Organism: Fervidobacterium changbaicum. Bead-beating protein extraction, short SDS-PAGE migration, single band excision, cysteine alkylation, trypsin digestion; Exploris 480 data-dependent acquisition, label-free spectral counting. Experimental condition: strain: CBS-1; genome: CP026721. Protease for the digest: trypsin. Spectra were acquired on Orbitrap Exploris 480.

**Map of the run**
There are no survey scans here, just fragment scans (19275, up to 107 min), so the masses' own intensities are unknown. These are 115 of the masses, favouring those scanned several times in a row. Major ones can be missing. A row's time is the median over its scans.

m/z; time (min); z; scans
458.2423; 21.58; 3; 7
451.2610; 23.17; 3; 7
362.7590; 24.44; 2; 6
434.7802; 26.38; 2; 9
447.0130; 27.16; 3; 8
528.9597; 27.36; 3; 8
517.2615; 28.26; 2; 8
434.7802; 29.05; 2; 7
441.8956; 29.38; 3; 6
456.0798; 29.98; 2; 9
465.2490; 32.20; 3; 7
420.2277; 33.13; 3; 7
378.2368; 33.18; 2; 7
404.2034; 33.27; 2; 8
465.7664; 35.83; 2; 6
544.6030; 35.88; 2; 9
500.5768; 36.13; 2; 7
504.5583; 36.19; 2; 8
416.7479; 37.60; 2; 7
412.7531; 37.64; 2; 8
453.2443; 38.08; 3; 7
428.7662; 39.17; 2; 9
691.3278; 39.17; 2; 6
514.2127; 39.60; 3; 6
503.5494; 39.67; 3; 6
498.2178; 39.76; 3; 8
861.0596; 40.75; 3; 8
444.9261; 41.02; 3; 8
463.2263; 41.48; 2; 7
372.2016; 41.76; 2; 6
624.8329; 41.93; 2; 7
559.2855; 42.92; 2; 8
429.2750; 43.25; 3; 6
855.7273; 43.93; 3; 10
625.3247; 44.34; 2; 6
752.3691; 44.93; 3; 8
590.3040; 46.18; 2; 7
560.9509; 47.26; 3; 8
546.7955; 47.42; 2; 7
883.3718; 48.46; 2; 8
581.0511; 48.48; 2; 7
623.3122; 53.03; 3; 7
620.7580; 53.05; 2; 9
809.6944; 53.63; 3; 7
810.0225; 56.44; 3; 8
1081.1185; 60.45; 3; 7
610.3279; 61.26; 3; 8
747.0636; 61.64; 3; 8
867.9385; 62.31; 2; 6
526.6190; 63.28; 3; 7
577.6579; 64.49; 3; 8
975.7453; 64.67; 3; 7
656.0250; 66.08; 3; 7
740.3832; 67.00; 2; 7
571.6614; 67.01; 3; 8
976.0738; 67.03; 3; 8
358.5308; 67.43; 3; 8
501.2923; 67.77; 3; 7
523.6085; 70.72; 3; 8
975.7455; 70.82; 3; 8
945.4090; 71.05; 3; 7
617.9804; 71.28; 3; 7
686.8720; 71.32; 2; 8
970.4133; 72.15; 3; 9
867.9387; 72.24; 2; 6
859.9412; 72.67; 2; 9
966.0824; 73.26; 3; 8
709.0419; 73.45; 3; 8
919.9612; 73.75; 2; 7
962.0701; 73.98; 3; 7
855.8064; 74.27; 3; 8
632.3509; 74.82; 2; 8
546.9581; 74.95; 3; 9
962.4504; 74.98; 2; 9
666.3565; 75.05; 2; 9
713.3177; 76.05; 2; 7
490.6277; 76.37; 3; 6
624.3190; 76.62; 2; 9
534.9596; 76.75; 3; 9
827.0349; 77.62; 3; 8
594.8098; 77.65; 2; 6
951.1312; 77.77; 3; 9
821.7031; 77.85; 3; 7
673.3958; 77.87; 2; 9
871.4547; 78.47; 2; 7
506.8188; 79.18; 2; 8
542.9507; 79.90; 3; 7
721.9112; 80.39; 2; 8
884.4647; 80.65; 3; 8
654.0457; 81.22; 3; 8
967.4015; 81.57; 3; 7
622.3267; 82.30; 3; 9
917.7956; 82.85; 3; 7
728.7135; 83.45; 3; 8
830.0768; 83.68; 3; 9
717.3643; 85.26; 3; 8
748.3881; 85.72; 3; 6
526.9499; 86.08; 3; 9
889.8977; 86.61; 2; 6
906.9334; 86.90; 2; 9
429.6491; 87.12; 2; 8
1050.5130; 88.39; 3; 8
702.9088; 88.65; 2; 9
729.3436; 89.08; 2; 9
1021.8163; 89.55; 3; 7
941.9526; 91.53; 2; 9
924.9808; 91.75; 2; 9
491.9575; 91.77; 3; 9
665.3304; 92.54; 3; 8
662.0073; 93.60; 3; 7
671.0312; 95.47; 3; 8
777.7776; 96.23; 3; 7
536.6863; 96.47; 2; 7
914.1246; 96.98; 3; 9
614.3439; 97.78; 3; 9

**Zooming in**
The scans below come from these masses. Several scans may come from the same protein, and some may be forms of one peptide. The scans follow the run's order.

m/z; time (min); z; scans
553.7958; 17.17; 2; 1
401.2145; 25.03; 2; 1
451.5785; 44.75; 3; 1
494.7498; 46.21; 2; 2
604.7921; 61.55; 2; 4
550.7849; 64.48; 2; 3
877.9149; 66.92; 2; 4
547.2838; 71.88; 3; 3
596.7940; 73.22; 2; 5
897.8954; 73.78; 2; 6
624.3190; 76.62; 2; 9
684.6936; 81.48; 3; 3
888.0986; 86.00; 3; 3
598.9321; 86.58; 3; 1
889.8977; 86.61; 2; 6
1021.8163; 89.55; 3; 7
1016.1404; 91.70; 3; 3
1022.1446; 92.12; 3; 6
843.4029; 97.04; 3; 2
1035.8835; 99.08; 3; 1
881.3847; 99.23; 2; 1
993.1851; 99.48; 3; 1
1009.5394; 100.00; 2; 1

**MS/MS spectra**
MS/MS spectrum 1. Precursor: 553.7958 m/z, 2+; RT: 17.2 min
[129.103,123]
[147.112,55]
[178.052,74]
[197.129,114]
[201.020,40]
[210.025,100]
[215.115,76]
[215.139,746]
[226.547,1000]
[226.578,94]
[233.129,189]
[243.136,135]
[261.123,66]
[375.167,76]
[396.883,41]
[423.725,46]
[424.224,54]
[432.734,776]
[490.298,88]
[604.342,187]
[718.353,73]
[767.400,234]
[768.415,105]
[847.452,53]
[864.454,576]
Identified fragments: 147.112 is y(1) +K | 490.298 is y(4) +TNK | 604.342 is y(5) +N | 767.400 is y(6) +Y | 864.454 is y(7) +P | 432.734 is y(7)++ | 243.136 is b(2) +EL | 718.353 is b(6) | 129.103 is y(1)-H2O | 423.725 is y(7)-H2O++ | 424.224 is y(7)-NH3++ | 215.139 is a(2) | 233.129 is int PY-CO | 261.123 is int PY | 375.167 is int PYN
Matches: {"ELPYNTNKK": 0.99}

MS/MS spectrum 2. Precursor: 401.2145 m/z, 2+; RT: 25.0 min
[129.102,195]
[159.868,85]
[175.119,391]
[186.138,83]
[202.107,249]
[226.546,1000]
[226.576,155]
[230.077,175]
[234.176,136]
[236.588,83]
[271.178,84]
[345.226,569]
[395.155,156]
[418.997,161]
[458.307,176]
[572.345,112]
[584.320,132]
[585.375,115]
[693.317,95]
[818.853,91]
Identified fragments: 175.119 is y(1) +R | 345.226 is y(3) +GI | 458.307 is y(4) +I | 572.345 is y(5) +N | 230.077 is b(2) +DN | 271.178 is y(2)-NH3
Matches: {"DNNIGIR": 0.98}

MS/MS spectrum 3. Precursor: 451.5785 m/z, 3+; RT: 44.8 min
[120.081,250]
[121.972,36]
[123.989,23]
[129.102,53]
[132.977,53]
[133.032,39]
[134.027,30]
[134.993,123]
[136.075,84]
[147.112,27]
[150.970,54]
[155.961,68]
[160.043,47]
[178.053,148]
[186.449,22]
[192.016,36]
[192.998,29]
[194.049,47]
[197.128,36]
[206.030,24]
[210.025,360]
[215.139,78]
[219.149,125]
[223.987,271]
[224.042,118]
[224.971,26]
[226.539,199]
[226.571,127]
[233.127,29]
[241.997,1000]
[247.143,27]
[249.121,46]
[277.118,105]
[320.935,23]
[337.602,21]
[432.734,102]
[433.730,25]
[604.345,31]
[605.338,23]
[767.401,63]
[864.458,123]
Relative to scan 1, the neutral mass is about 246.14 Da heavier. Shared peaks include that scan's y(1), y(5), y(6), y(7) and y(7)++.
Identified fragments: 147.112 is y(1) +K | 604.345 is y(5) | 767.401 is y(6) +Y | 864.458 is y(7) +P | 432.734 is y(7)++ | 247.143 is b(2) +VF | 129.102 is y(1)-H2O | 219.149 is a(2) | 120.081 is immonium F | 136.075 is immonium Y
Matches: {"VFELPYNTNKK": 0.85}

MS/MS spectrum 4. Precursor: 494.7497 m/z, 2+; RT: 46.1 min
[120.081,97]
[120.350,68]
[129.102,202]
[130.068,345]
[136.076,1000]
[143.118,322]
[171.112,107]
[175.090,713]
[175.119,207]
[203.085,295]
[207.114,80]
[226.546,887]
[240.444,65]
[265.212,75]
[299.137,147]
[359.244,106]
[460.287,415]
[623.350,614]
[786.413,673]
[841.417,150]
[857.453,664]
Identified fragments: 175.119 is y(1) +R | 359.244 is y(3) +AL | 460.287 is y(4) +T | 623.350 is y(5) +Y | 786.413 is y(6) +Y | 857.453 is y(7) +A | 203.085 is b(2) +MA | 175.090 is a(2) | 136.076 is immonium Y
Matches: {"MAYYTALR": 0.99}

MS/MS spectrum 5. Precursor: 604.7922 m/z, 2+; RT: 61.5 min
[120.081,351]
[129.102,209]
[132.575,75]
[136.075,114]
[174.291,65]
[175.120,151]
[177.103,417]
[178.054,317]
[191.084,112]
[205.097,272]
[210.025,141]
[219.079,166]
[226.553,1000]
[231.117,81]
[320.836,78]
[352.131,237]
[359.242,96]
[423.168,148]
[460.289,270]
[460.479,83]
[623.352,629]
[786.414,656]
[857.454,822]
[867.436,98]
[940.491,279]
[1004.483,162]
Against scan 4, the neutral mass is about 220.08 Da heavier. The peaks in common include scan 4's y(1), y(3), y(4), y(5), y(6) and y(7). Moved by the same mass: that scan's b(2) to 423.168 (b(4) here).
Identified fragments: 175.120 is y(1) +R | 359.242 is y(3) +AL | 460.289 is y(4) +T | 623.352 is y(5) +Y | 786.414 is y(6) +Y | 857.454 is y(7) +A | 1004.483 is y(8) +M[Oxidation] | 205.097 is b(2) +GF | 352.131 is b(3) +M[Oxidation] | 423.168 is b(4) +A | 940.491 is y(8)-CH4SO | 177.103 is a(2) | 191.084 is int M[Oxidation]A-CO | 219.079 is int M[Oxidation]A | 120.081 is immonium F | 136.075 is immonium Y
Matches: {"GFM[Oxidation]AYYTALR": 0.99}

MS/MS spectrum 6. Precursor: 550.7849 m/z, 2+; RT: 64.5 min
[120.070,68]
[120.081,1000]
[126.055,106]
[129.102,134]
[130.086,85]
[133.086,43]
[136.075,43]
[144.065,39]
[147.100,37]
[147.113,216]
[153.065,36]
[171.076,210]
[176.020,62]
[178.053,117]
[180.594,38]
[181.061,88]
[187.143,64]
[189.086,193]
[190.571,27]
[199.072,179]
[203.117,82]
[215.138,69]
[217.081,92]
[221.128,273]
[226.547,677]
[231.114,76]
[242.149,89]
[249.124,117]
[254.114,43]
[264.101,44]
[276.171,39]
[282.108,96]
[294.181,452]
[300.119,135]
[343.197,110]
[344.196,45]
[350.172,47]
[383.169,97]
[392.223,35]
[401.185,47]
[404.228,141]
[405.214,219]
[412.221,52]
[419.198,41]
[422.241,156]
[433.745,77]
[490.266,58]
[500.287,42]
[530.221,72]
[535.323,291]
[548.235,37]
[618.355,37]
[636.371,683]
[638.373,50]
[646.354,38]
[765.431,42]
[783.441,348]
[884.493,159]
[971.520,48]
Identified fragments: 147.113 is y(1) +K | 294.181 is y(2) +F | 422.241 is y(3) +Q | 535.323 is y(4) +L | 636.371 is y(5) +T | 783.441 is y(6) +F | 392.223 is y(6)++ | 884.493 is y(7) +T | 971.520 is y(8) +S | 217.081 is b(2) +ES | 129.102 is y(1)-H2O | 130.086 is y(1)-NH3 | 276.171 is y(2)-H2O | 404.228 is y(3)-H2O | 405.214 is y(3)-NH3 | 618.355 is y(5)-H2O | 765.431 is y(6)-H2O | 433.745 is y(7)-H2O++ | 199.072 is b(2)-H2O | 300.119 is b(3)-H2O | 548.235 is b(5)-H2O | 189.086 is a(2) | 187.143 is int TL-CO | 215.138 is int TL | 221.128 is int TF-CO | 231.114 is int TF-H2O | 242.149 is int LQ | 249.124 is int TF | 343.197 is int TLQ | 350.172 is int TFT | 490.266 is int FTLQ | 120.081 is immonium F
Matches: {"ESTFTLQFK": 0.99}

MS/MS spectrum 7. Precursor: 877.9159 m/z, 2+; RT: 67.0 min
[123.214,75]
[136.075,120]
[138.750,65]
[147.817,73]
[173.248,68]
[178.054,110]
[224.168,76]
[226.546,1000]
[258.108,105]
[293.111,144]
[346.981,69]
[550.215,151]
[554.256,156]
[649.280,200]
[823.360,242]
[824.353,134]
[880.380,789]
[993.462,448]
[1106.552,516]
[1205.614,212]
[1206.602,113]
Identified fragments: 554.256 is y(4) | 823.360 is y(7) +GPD | 880.380 is y(8) +G | 993.462 is y(9) +I | 1106.552 is y(10) +I | 1205.614 is y(11) +V | 258.108 is b(3) +AGE | 550.215 is b(5) +YE | 649.280 is b(6) +V | 293.111 is int EY | 136.075 is immonium Y
Matches: {"AGEYEVIIGGPDSYER": 0.90}

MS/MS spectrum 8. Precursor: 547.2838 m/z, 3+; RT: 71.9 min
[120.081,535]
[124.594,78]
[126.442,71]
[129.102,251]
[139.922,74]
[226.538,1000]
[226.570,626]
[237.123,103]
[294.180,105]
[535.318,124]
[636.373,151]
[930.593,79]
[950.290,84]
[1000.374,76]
Relative to scan 6, the neutral mass is about 539.27 Da heavier. Recurring here: that scan's y(2), y(4) and y(5).
Identified fragments: 294.180 is y(2) +FK | 535.318 is y(4) +LQ | 636.373 is y(5) +T | 129.102 is y(1)-H2O | 237.123 is a(2) | 120.081 is immonium F
Matches: {"TYKFESTFTLQFK": 0.90}

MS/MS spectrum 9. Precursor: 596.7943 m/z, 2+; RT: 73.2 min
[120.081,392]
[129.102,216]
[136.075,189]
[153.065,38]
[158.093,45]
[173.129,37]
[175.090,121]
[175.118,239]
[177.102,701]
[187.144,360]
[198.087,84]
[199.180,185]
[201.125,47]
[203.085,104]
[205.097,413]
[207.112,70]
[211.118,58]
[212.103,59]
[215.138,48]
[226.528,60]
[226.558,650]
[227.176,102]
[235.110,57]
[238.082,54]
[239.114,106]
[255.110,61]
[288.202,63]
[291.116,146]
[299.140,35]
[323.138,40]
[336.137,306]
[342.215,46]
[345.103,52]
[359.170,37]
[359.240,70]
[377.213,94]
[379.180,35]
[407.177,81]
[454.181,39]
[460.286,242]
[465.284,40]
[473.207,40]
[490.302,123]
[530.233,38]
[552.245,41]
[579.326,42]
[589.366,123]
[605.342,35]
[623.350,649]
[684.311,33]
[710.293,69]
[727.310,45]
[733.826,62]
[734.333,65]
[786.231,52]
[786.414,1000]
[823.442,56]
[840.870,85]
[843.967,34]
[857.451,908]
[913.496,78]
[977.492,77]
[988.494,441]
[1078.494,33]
Relative to scan 5, the neutral mass is about 16.00 Da lighter. Recurring here: that scan's b(2), y(1), y(3), y(4), y(5), y(6) and y(7). Shifted by that mass: that scan's b(3) to 336.137, b(4) to 407.177, y(8) to 988.494.
Identified fragments: 175.118 is y(1) +R | 288.202 is y(2) +L | 359.240 is y(3) +A | 460.286 is y(4) +T | 623.350 is y(5) +Y | 786.414 is y(6) +Y | 857.451 is y(7) +A | 988.494 is y(8) +M | 205.097 is b(2) +GF | 336.137 is b(3) +M | 407.177 is b(4) +A | 158.093 is y(1)-NH3 | 342.215 is y(3)-NH3 | 605.342 is y(5)-H2O | 177.102 is a(2) | 379.180 is a(4) | 175.090 is int MA-CO | 203.085 is int MA | 207.112 is int AY-CO | 235.110 is int AY | 120.081 is immonium F | 136.075 is immonium Y
Matches: {"GFMAYYTALR": 0.99}

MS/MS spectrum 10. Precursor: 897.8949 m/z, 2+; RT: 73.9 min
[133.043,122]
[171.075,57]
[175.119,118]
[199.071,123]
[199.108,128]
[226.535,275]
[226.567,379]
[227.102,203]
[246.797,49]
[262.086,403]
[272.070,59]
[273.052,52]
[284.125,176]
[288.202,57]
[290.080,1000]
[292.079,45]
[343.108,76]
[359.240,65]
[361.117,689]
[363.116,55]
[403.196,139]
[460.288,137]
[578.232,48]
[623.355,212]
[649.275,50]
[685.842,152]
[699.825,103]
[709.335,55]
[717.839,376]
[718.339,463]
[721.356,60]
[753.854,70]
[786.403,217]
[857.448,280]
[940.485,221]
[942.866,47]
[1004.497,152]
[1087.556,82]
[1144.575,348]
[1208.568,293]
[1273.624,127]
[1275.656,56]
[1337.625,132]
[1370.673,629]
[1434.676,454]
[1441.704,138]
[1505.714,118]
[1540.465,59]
Relative to scan 5, this peptide measures about 586.21 Da heavier. The peaks in common include that scan's y(1), y(3), y(4), y(5), y(6), y(7) and y(8).
Identified fragments: 175.119 is y(1) +R | 288.202 is y(2) +L | 359.240 is y(3) +A | 460.288 is y(4) +T | 623.355 is y(5) +Y | 786.403 is y(6) +Y | 857.448 is y(7) +A | 1004.497 is y(8) +M[Oxidation] | 1208.568 is y(10) +GF | 1337.625 is y(11) +E | 1434.676 is y(12) +P | 717.839 is y(12)++ | 1505.714 is y(13) +A | 290.080 is b(2) +C[Carbamidomethyl]E | 361.117 is b(3) +A | 940.485 is y(8)-CH4SO | 1087.556 is y(9)-CH4SO | 1144.575 is y(10)-CH4SO | 1273.624 is y(11)-CH4SO | 1370.673 is y(12)-CH4SO | 685.842 is y(12)-CH4SO++ | 709.335 is y(12)-NH3++ | 1441.704 is y(13)-CH4SO | 272.070 is b(2)-H2O | 343.108 is b(3)-H2O | 133.043 is a(1) | 262.086 is a(2) | 199.108 is int PE-CO | 227.102 is int PE | 284.125 is int PEG | 718.339 is y(12)++ iso1
Matches: {"C[Carbamidomethyl]EAPEGFM[Oxidation]AYYTALR": 0.99}

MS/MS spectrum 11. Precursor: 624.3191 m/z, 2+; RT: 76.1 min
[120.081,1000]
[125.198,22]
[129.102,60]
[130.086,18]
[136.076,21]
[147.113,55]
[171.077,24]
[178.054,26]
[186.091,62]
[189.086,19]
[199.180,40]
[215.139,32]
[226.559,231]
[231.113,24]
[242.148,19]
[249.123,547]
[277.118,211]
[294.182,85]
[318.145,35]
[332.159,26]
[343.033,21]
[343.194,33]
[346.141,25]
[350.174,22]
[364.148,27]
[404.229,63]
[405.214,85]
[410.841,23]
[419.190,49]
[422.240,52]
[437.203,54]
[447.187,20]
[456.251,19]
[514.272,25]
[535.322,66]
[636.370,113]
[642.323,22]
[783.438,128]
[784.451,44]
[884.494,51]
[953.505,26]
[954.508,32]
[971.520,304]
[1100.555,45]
Relative to scan 6, this peptide measures about 147.07 Da heavier. Shared peaks include that scan's y(1), y(2), y(3), y(4), y(5), y(6), y(7) and y(8). Shifted by that mass: scan 6's b(2) to 364.148 (b(3) here).
Identified fragments: 147.113 is y(1) +K | 294.182 is y(2) +F | 422.240 is y(3) +Q | 535.322 is y(4) +L | 636.370 is y(5) +T | 783.438 is y(6) +F | 884.494 is y(7) +T | 971.520 is y(8) +S | 1100.555 is y(9) +E | 277.118 is b(2) +FE | 364.148 is b(3) +S | 129.102 is y(1)-H2O | 130.086 is y(1)-NH3 | 404.229 is y(3)-H2O | 405.214 is y(3)-NH3 | 953.505 is y(8)-H2O | 346.141 is b(3)-H2O | 447.187 is b(4)-H2O | 249.123 is a(2) | 171.077 is int ST-H2O | 189.086 is int ST | 215.139 is int TL | 242.148 is int LQ | 332.159 is int TFT-H2O | 350.174 is int TFT | 437.203 is int STFT | 120.081 is immonium F
Matches: {"FESTFTLQFK": 0.99}

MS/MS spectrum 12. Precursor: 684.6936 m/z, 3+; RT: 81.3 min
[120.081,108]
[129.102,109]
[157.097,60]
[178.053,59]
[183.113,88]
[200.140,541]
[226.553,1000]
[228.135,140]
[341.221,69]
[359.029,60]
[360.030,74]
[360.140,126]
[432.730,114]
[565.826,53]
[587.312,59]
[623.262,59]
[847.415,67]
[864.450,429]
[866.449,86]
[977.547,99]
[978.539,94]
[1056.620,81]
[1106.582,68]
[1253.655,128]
Identified fragments: 864.450 is y(7) | 432.730 is y(7)++ | 977.547 is y(8) +L | 1106.582 is y(9) +E | 1253.655 is y(10) +F | 228.135 is b(2) +NL | 341.221 is b(3) +L | 129.102 is y(1)-H2O | 587.312 is y(5)-NH3 | 847.415 is y(7)-NH3 | 200.140 is a(2) | 360.140 is int TEE | 120.081 is immonium F
Matches: {"NLLTEEVFELPYNTNKK": 0.90}

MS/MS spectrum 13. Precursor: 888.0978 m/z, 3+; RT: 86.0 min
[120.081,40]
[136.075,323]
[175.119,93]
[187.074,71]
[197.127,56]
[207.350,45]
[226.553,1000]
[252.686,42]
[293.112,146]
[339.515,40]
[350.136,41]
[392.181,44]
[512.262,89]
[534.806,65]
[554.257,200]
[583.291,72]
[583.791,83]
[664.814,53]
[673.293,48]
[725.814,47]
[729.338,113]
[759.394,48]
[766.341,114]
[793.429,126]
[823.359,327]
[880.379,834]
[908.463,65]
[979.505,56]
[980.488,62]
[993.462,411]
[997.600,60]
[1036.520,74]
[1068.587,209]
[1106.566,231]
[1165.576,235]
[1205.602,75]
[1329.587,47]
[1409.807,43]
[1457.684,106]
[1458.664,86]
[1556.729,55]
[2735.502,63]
Relative to scan 7, the neutral mass is about 907.45 Da heavier. The peaks in common include scan 7's y(4), y(7), y(8), y(9), y(10) and y(11). Shifted by that mass: scan 7's b(3) to 1165.576 (b(12) here), b(5) to 1457.684 (b(14) here), b(6) to 1556.729 (b(15) here).
Identified fragments: 175.119 is y(1) +R | 554.257 is y(4) +SYE | 766.341 is y(6) +PD | 823.359 is y(7) +G | 880.379 is y(8) +G | 993.462 is y(9) +I | 1106.566 is y(10) +I | 1205.602 is y(11) +V | 512.262 is b(5) | 793.429 is b(8) +PAI | 908.463 is b(9) +D | 979.505 is b(10) +A | 1036.520 is b(11) +G | 1165.576 is b(12) +E | 583.291 is b(12)++ | 664.814 is b(13)++ +Y | 1457.684 is b(14) +E | 729.338 is b(14)++ | 1556.729 is b(15) +V | 293.112 is int EY | 350.136 is int GEY | 392.181 is int YEV | 120.081 is immonium F | 136.075 is immonium Y | 583.791 is b(12)++ iso1
Matches: {"GVAHFPAIDAGEYEVIIGGPDSYER": 0.99}

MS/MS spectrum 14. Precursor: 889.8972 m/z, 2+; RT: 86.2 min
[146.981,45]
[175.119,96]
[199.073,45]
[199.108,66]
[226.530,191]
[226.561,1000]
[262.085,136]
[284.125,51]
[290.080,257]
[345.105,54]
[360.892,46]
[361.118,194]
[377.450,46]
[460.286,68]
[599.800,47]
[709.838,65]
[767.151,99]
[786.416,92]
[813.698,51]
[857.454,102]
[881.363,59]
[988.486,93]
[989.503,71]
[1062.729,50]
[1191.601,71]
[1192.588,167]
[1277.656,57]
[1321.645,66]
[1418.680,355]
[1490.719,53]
Relative to scan 10, this peptide measures about 16.00 Da lighter. Recurring here: that scan's b(2), b(3), y(1), y(4), y(6) and y(7). Moved by the same mass, divided by the ion's charge: scan 10's y(8) to 988.486, y(10) to 1192.588, y(11) to 1321.645, y(12) to 1418.680, y(12)++ to 709.838.
Identified fragments: 175.119 is y(1) +R | 460.286 is y(4) +TAL | 786.416 is y(6) +YY | 857.454 is y(7) +A | 988.486 is y(8) +M | 1192.588 is y(10) +GF | 1321.645 is y(11) +E | 1418.680 is y(12) +P | 709.838 is y(12)++ | 290.080 is b(2) +C[Carbamidomethyl]E | 361.118 is b(3) +A | 262.085 is a(2) | 284.125 is int PEG
Matches: {"C[Carbamidomethyl]EAPEGFMAYYTALR": 0.99}

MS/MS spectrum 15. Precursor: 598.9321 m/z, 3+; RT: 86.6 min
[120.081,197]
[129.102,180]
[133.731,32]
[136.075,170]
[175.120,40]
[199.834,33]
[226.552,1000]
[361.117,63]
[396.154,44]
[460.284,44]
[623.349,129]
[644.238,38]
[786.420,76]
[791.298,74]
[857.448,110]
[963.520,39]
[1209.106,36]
The same neutral mass as scan 10, in a different charge state, but 13 min later. Recurring here: scan 10's b(3), y(1), y(4), y(5), y(6) and y(7).
Identified fragments: 175.120 is y(1) +R | 460.284 is y(4) +TAL | 623.349 is y(5) +Y | 786.420 is y(6) +Y | 857.448 is y(7) +A | 361.117 is b(3) +C[Carbamidomethyl]EA | 644.238 is b(6) +PEG | 791.298 is b(7) +F | 120.081 is immonium F | 136.075 is immonium Y
Matches: {"C[Carbamidomethyl]EAPEGFM[Oxidation]AYYTALR": 0.99}

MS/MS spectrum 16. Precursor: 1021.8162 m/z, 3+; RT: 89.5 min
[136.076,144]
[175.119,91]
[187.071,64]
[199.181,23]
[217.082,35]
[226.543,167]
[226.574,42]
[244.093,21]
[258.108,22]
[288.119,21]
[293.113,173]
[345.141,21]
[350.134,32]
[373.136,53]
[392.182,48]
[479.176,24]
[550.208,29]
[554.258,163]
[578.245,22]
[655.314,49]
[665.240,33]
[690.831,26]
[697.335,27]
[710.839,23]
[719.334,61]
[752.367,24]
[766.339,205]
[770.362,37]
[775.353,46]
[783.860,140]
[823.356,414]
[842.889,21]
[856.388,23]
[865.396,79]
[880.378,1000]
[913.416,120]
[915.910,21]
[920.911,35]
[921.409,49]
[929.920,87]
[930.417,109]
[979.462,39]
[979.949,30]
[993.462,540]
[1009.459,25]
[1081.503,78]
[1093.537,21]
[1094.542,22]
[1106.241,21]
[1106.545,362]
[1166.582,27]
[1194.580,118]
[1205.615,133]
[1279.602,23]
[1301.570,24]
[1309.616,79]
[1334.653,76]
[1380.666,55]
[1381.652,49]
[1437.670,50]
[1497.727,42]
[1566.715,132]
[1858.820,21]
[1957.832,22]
Against scan 13, this peptide measures about 401.16 Da heavier. Shared peaks include that scan's y(1), y(4), y(7), y(8), y(9), y(10) and y(11). Moved by the same mass: scan 13's b(5) to 913.416 (b(9) here), b(8) to 1194.580 (b(12) here), b(9) to 1309.616 (b(13) here), b(10) to 1380.666 (b(14) here), b(11) to 1437.670 (b(15) here).
Identified fragments: 175.119 is y(1) +R | 554.258 is y(4) +SYE | 823.356 is y(7) +GPD | 880.378 is y(8) +G | 993.462 is y(9) +I | 1106.545 is y(10) +I | 1205.615 is y(11) +V | 1334.653 is y(12) +E | 1497.727 is y(13) +Y | 217.082 is b(2) +TD | 288.119 is b(3) +A | 766.339 is b(8) | 913.416 is b(9) +F | 1081.503 is b(11) +PA | 1194.580 is b(12) +I | 1309.616 is b(13) +D | 655.314 is b(13)++ | 1380.666 is b(14) +A | 690.831 is b(14)++ | 1437.670 is b(15) +G | 719.334 is b(15)++ | 1566.715 is b(16) +E | 783.860 is b(16)++ | 865.396 is b(17)++ +Y | 1858.820 is b(18) +E | 929.920 is b(18)++ | 775.353 is b(16)-NH3++ | 856.388 is b(17)-H2O++ | 920.911 is b(18)-H2O++ | 921.409 is b(18)-NH3++ | 187.071 is int DA | 244.093 is int DAG | 258.108 is int AGE | 293.113 is int EY | 350.134 is int GEY | 373.136 is int DAGE | 392.182 is int YEV | 479.176 is int GEYE | 136.076 is immonium Y | 930.417 is b(18)++ iso1
Matches: {"TDANGVAHFPAIDAGEYEVIIGGPDSYER": 0.99}

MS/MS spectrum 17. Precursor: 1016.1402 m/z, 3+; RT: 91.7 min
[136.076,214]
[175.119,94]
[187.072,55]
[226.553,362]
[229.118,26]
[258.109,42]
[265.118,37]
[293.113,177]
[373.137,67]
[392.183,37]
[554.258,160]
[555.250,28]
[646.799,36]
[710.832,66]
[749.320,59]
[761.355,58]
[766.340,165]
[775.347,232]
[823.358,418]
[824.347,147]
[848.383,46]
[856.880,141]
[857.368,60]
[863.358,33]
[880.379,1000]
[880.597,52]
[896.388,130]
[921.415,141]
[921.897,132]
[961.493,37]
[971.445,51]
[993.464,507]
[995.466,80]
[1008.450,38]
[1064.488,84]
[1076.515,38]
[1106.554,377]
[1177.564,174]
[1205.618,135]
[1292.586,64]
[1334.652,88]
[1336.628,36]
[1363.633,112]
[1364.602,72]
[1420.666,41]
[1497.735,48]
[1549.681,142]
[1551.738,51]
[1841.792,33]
Relative to scan 16, the neutral mass is about 17.03 Da lighter. Shared peaks include that scan's y(4), y(7), y(8), y(9), y(10), y(11), y(12) and y(13). Moved by the same mass: scan 16's b(8) to 749.320, b(9) to 896.388, b(11) to 1064.488, b(12) to 1177.564, b(13) to 1292.586.
Identified fragments: 175.119 is y(1) +R | 554.258 is y(4) +SYE | 766.340 is y(6) +PD | 823.358 is y(7) +G | 880.379 is y(8) +G | 993.464 is y(9) +I | 1106.554 is y(10) +I | 1205.618 is y(11) +V | 1334.652 is y(12) +E | 1497.735 is y(13) +Y | 749.320 is b(8) | 896.388 is b(9) +F | 1064.488 is b(11) +PA | 1177.564 is b(12) +I | 1292.586 is b(13) +D | 646.799 is b(13)++ | 1363.633 is b(14) +A | 1420.666 is b(15) +G | 710.832 is b(15)++ | 1549.681 is b(16) +E | 775.347 is b(16)++ | 856.880 is b(17)++ +Y | 1841.792 is b(18) +E | 921.415 is b(18)++ | 863.358 is y(8)-NH3 | 848.383 is b(17)-NH3++ | 187.072 is int DA | 229.118 is int ID | 258.109 is int AGE | 265.118 is int EY-CO | 293.113 is int EY | 373.137 is int DAGE | 392.183 is int YEV | 136.076 is immonium Y
Matches: {"TDAN[Ammonia-loss]GVAHFPAIDAGEYEVIIGGPDSYER": 0.65}

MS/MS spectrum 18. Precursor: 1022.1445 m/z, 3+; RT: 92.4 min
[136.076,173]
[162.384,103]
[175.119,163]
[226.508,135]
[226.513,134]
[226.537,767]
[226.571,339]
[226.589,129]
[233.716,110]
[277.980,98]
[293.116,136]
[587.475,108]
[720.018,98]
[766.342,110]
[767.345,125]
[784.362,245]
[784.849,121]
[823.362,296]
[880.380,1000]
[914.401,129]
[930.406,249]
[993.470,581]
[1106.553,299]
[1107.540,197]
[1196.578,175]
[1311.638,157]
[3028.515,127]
Compared with scan 16, this peptide measures about 0.98 Da heavier. The peaks in common include scan 16's y(1), y(7), y(8), y(9) and y(10). Shifted by that mass, divided by the ion's charge: that scan's b(9) to 914.401, b(16)++ to 784.362, b(18)++ to 930.406.
Identified fragments: 175.119 is y(1) +R | 766.342 is y(6) | 823.362 is y(7) +G | 880.380 is y(8) +G | 993.470 is y(9) +I | 1106.553 is y(10) +I | 767.345 is b(8) | 914.401 is b(9) +F | 784.362 is b(16)++ | 930.406 is b(18)++ +YE | 293.116 is int EY | 136.076 is immonium Y
Matches: {"TDAN[Deamidated]GVAHFPAIDAGEYEVIIGGPDSYER": 0.80}

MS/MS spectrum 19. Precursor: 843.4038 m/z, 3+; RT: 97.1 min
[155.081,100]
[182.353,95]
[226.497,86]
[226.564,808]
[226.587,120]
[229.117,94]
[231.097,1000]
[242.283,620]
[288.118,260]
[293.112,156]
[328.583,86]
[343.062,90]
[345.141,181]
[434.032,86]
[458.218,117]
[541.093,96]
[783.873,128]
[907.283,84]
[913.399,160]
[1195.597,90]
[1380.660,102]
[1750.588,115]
Relative to scan 16, the neutral mass is about 535.24 Da lighter. Recurring here: scan 16's b(3), b(9), b(14) and b(16)++. Shifted by that mass: that scan's y(8) to 345.141 (y(4) here), y(9) to 458.218 (y(5) here).
Identified fragments: 231.097 is y(2) +PD | 345.141 is y(4) +GG | 458.218 is y(5) +I | 288.118 is b(3) +TDA | 913.399 is b(9) | 1380.660 is b(14) | 783.873 is b(16)++ +GE | 155.081 is int GP | 229.117 is int ID | 293.112 is int EY
Matches: {"TDANGVAHFPAIDAGEYEVIIGGPD": 0.90}

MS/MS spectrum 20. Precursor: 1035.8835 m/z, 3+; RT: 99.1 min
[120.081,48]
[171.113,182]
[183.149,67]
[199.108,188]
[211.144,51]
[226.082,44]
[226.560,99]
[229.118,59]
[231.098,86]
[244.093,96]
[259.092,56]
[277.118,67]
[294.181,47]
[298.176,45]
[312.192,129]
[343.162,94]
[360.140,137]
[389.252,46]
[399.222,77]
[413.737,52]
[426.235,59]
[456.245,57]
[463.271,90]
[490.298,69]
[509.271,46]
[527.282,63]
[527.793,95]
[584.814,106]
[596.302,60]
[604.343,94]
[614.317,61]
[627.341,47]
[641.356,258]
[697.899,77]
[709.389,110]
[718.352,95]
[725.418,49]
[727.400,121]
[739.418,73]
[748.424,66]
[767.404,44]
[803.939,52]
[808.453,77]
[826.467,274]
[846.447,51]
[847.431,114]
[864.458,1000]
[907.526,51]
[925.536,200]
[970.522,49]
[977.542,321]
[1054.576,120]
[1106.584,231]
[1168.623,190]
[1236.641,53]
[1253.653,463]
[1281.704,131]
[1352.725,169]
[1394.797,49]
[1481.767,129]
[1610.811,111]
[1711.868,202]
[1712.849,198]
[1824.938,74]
Against scan 12, this peptide measures about 1053.57 Da heavier. The peaks in common include that scan's y(7), y(8), y(9) and y(10). Moved by the same mass: scan 12's b(2) to 1281.704 (b(13) here), b(3) to 1394.797 (b(14) here).
Identified fragments: 389.252 is y(3) +NKK | 490.298 is y(4) +T | 604.343 is y(5) +N | 767.404 is y(6) +Y | 864.458 is y(7) +P | 977.542 is y(8) +L | 1106.584 is y(9) +E | 1253.653 is y(10) +F | 1352.725 is y(11) +V | 1481.767 is y(12) +E | 1610.811 is y(13) +E | 1711.868 is y(14) +T | 1824.938 is y(15) +L | 199.108 is b(2) +PT | 312.192 is b(3) +L | 399.222 is b(4) +S | 456.245 is b(5) +G | 527.282 is b(6) +A | 614.317 is b(7) +S | 727.400 is b(8) +I | 826.467 is b(9) +V | 925.536 is b(10) +V | 1054.576 is b(11) +E | 1168.623 is b(12) +N | 1281.704 is b(13) +L | 1394.797 is b(14) +L | 846.447 is y(7)-H2O | 847.431 is y(7)-NH3 | 294.181 is b(3)-H2O | 509.271 is b(6)-H2O | 596.302 is b(7)-H2O | 709.389 is b(8)-H2O | 808.453 is b(9)-H2O | 907.526 is b(10)-H2O | 171.113 is a(2) | 183.149 is int LP-CO | 211.144 is int LP | 226.082 is int EN-H2O | 229.118 is int VE | 231.098 is int TE | 244.093 is int EN | 259.092 is int EE | 277.118 is int FE | 343.162 is int VEN | 360.140 is int TEE | 718.352 is int PYNTNK | 120.081 is immonium F
Matches: {"PTLSGASIVVENLLTEEVFELPYNTNKK": 0.55, "TPLSGASIVVENLLTEEVFELPYNTNKK": 0.20}
Two adjacent residues could be the other way round.

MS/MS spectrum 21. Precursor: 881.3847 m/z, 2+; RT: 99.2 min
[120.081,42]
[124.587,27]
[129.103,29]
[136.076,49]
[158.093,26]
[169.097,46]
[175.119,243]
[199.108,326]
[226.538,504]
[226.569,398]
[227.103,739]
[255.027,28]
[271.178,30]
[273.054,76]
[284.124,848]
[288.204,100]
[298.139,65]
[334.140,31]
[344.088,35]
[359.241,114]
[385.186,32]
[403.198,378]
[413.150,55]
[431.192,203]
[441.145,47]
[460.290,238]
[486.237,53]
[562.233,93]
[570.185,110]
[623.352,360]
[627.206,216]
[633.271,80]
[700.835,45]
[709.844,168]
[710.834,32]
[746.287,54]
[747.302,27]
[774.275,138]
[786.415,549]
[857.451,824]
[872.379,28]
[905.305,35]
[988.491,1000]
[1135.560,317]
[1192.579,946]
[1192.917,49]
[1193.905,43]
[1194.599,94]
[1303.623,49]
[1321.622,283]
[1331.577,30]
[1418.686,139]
Against scan 14, this peptide measures about 17.03 Da lighter. Recurring here: that scan's y(4), y(6), y(7), y(8), y(10), y(11), y(12) and y(12)++. Moved by the same mass: that scan's b(2) to 273.054, b(3) to 344.088.
Identified fragments: 175.119 is y(1) +R | 288.204 is y(2) +L | 359.241 is y(3) +A | 460.290 is y(4) +T | 623.352 is y(5) +Y | 786.415 is y(6) +Y | 857.451 is y(7) +A | 988.491 is y(8) +M | 1135.560 is y(9) +F | 1192.579 is y(10) +G | 1321.622 is y(11) +E | 1418.686 is y(12) +P | 709.844 is y(12)++ | 273.054 is b(2) +C[Pyro-carbamidomethyl]E | 344.088 is b(3) +A | 441.145 is b(4) +P | 570.185 is b(5) +E | 627.206 is b(6) +G | 774.275 is b(7) +F | 905.305 is b(8) +M | 158.093 is y(1)-NH3 | 271.178 is y(2)-NH3 | 486.237 is y(8)-NH3++ | 1303.623 is y(11)-H2O | 700.835 is y(12)-H2O++ | 413.150 is a(4) | 872.379 is prec-H2O++ | 169.097 is int AP | 199.108 is int PE-CO | 227.103 is int PE | 284.124 is int PEG | 298.139 is int EAP | 334.140 is int EGF | 431.192 is int PEGF | 562.233 is int PEGFM | 633.271 is int PEGFMA | 120.081 is immonium F | 136.076 is immonium Y
Matches: {"C[Pyro-carbamidomethyl]EAPEGFMAYYTALR": 0.75}

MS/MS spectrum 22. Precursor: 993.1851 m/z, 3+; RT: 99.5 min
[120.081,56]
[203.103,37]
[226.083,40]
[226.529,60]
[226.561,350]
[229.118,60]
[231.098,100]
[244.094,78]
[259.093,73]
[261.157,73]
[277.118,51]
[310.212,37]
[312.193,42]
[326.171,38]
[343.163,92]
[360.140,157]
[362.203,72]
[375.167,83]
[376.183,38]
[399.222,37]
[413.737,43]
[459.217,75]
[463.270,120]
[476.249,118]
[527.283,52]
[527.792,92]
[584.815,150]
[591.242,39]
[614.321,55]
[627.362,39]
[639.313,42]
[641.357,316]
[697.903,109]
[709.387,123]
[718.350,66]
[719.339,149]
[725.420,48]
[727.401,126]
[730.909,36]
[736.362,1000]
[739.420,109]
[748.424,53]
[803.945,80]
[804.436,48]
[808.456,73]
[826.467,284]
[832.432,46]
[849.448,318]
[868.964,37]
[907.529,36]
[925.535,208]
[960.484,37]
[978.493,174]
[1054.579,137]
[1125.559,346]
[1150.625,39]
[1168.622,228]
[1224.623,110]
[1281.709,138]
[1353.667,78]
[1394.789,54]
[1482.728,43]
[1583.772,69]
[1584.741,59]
Identified fragments: 261.157 is y(2) +NK | 362.203 is y(3) +T | 476.249 is y(4) +N | 639.313 is y(5) +Y | 736.362 is y(6) +P | 849.448 is y(7) +L | 978.493 is y(8) +E | 1125.559 is y(9) +F | 1224.623 is y(10) +V | 1353.667 is y(11) +E | 1482.728 is y(12) +E | 1583.772 is y(13) +T | 312.193 is b(3) +TPL | 399.222 is b(4) +S | 527.283 is b(6) +GA | 614.321 is b(7) +S | 727.401 is b(8) +I | 826.467 is b(9) +V | 925.535 is b(10) +V | 1054.579 is b(11) +E | 1168.622 is b(12) +N | 1281.709 is b(13) +L | 1394.789 is b(14) +L | 459.217 is y(4)-NH3 | 718.350 is y(6)-H2O | 719.339 is y(6)-NH3 | 832.432 is y(7)-NH3 | 960.484 is y(8)-H2O | 709.387 is b(8)-H2O | 808.456 is b(9)-H2O | 907.529 is b(10)-H2O | 1150.625 is b(12)-H2O | 203.103 is int TE-CO | 226.083 is int EN-H2O | 229.118 is int VE | 231.098 is int TE | 244.094 is int EN | 259.093 is int EE | 277.118 is int FE | 343.163 is int VEN | 360.140 is int TEE | 375.167 is int PYN | 120.081 is immonium F
Matches: {"TPLSGASIVVENLLTEEVFELPYNTNK": 0.90, "PTLSGASIVVENLLTEEVFELPYNTNK": 0.10}
Two adjacent residues could be the other way round.

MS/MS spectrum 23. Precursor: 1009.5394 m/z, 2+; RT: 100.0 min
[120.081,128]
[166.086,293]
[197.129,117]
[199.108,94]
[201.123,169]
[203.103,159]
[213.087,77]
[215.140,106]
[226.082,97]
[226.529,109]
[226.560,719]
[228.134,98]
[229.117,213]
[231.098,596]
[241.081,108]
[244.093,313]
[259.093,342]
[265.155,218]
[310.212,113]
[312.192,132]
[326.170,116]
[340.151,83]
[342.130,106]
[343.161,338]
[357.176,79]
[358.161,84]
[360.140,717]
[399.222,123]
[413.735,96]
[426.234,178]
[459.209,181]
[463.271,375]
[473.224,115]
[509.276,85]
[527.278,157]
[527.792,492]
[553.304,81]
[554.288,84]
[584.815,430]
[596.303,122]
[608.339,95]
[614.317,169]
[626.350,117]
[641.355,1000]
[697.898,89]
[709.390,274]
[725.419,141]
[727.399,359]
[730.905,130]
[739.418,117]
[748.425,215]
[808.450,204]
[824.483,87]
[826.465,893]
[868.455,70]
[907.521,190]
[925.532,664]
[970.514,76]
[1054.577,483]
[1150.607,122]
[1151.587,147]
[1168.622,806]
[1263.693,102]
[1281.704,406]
Compared with scan 22, the neutral mass is about 959.47 Da lighter. Recurring here: scan 22's b(6), b(7), b(8), b(9), b(10), b(11), b(12) and b(13). Shifted by that mass: scan 22's y(9) to 166.086 (y(1) here), y(10) to 265.155 (y(2) here).
Identified fragments: 166.086 is y(1) +F | 265.155 is y(2) +V | 199.108 is b(2) +TP | 312.192 is b(3) +L | 399.222 is b(4) +S | 527.278 is b(6) +GA | 614.317 is b(7) +S | 727.399 is b(8) +I | 826.465 is b(9) +V | 925.532 is b(10) +V | 1054.577 is b(11) +E | 1168.622 is b(12) +N | 1281.704 is b(13) +L | 509.276 is b(6)-H2O | 596.303 is b(7)-H2O | 709.390 is b(8)-H2O | 808.450 is b(9)-H2O | 907.521 is b(10)-H2O | 1150.607 is b(12)-H2O | 1151.587 is b(12)-NH3 | 1263.693 is b(13)-H2O | 197.129 is int LT-H2O | 201.123 is int LS | 203.103 is int TE-CO | 213.087 is int TE-H2O | 215.140 is int LT | 226.082 is int EN-H2O | 228.134 is int NL | 229.117 is int VE | 231.098 is int TE | 241.081 is int EE-H2O | 244.093 is int EN | 259.093 is int EE | 340.151 is int EEV-H2O | 342.130 is int TEE-H2O | 343.161 is int VEN | 357.176 is int ENL | 358.161 is int EEV | 360.140 is int TEE | 426.234 is int PLSGA | 459.209 is int TEEV | 473.224 is int LTEE | 120.081 is immonium F
Matches: {"TPLSGASIVVENLLTEEVF": 0.99}

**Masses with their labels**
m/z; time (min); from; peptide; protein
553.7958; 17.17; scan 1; ELPYNTNKK; Peptidase S8 (A0ABX5QRB4)
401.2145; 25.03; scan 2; DNNIGIR; Uncharacterized protein (A0ABX5QRW9)
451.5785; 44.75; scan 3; VFELPYNTNKK; Peptidase S8 (A0ABX5QRB4)
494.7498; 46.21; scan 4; MAYYTALR; Peptidase S8 (A0ABX5QRB4)
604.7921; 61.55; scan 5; GFM[Oxidation]AYYTALR; Peptidase S8 (A0ABX5QRB4)
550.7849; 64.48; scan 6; ESTFTLQFK; Peptidase S8 (A0ABX5QRB4)
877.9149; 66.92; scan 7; AGEYEVIIGGPDSYER; Peptidase S8 (A0ABX5QRB4)
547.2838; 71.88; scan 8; TYKFESTFTLQFK; Peptidase S8 (A0ABX5QRB4)
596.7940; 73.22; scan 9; GFMAYYTALR; Peptidase S8 (A0ABX5QRB4)
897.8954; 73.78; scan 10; C[Carbamidomethyl]EAPEGFM[Oxidation]AYYTALR; Peptidase S8 (A0ABX5QRB4)
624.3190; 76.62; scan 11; FESTFTLQFK; Peptidase S8 (A0ABX5QRB4)
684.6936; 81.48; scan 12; NLLTEEVFELPYNTNKK; Peptidase S8 (A0ABX5QRB4)
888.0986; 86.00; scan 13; GVAHFPAIDAGEYEVIIGGPDSYER; Peptidase S8 (A0ABX5QRB4)
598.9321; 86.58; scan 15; C[Carbamidomethyl]EAPEGFM[Oxidation]AYYTALR; Peptidase S8 (A0ABX5QRB4)
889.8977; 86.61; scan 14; C[Carbamidomethyl]EAPEGFMAYYTALR; Peptidase S8 (A0ABX5QRB4)
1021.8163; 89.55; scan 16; TDANGVAHFPAIDAGEYEVIIGGPDSYER; Peptidase S8 (A0ABX5QRB4)
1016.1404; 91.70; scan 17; TDAN[Ammonia-loss]GVAHFPAIDAGEYEVIIGGPDSYER (uncertain); Peptidase S8 (A0ABX5QRB4), if the peptide is right
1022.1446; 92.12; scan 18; TDAN[Deamidated]GVAHFPAIDAGEYEVIIGGPDSYER (uncertain); Peptidase S8 (A0ABX5QRB4), if the peptide is right
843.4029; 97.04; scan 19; TDANGVAHFPAIDAGEYEVIIGGPD; Peptidase S8 (A0ABX5QRB4)
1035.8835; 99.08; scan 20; PTLSGASIVVENLLTEEVFELPYNTNKK (uncertain); -
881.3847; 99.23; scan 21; C[Pyro-carbamidomethyl]EAPEGFMAYYTALR (uncertain); Peptidase S8 (A0ABX5QRB4), if the peptide is right
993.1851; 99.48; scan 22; TPLSGASIVVENLLTEEVFELPYNTNK; Peptidase S8 (A0ABX5QRB4)
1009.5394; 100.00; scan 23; TPLSGASIVVENLLTEEVF; Peptidase S8 (A0ABX5QRB4)

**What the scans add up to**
- Scans 1, 3, 4, 5, 6, 7, 8, 9, 10, 11, 12, 13, 14, 15, 16, 19, 22 and 23: 15 peptides of Peptidase S8 (CBS1_04240, A0ABX5QRB4). These scans cover residues 506-549 and 569-609 of its 686 residues. Scans 17, 18 and 21 may belong here too.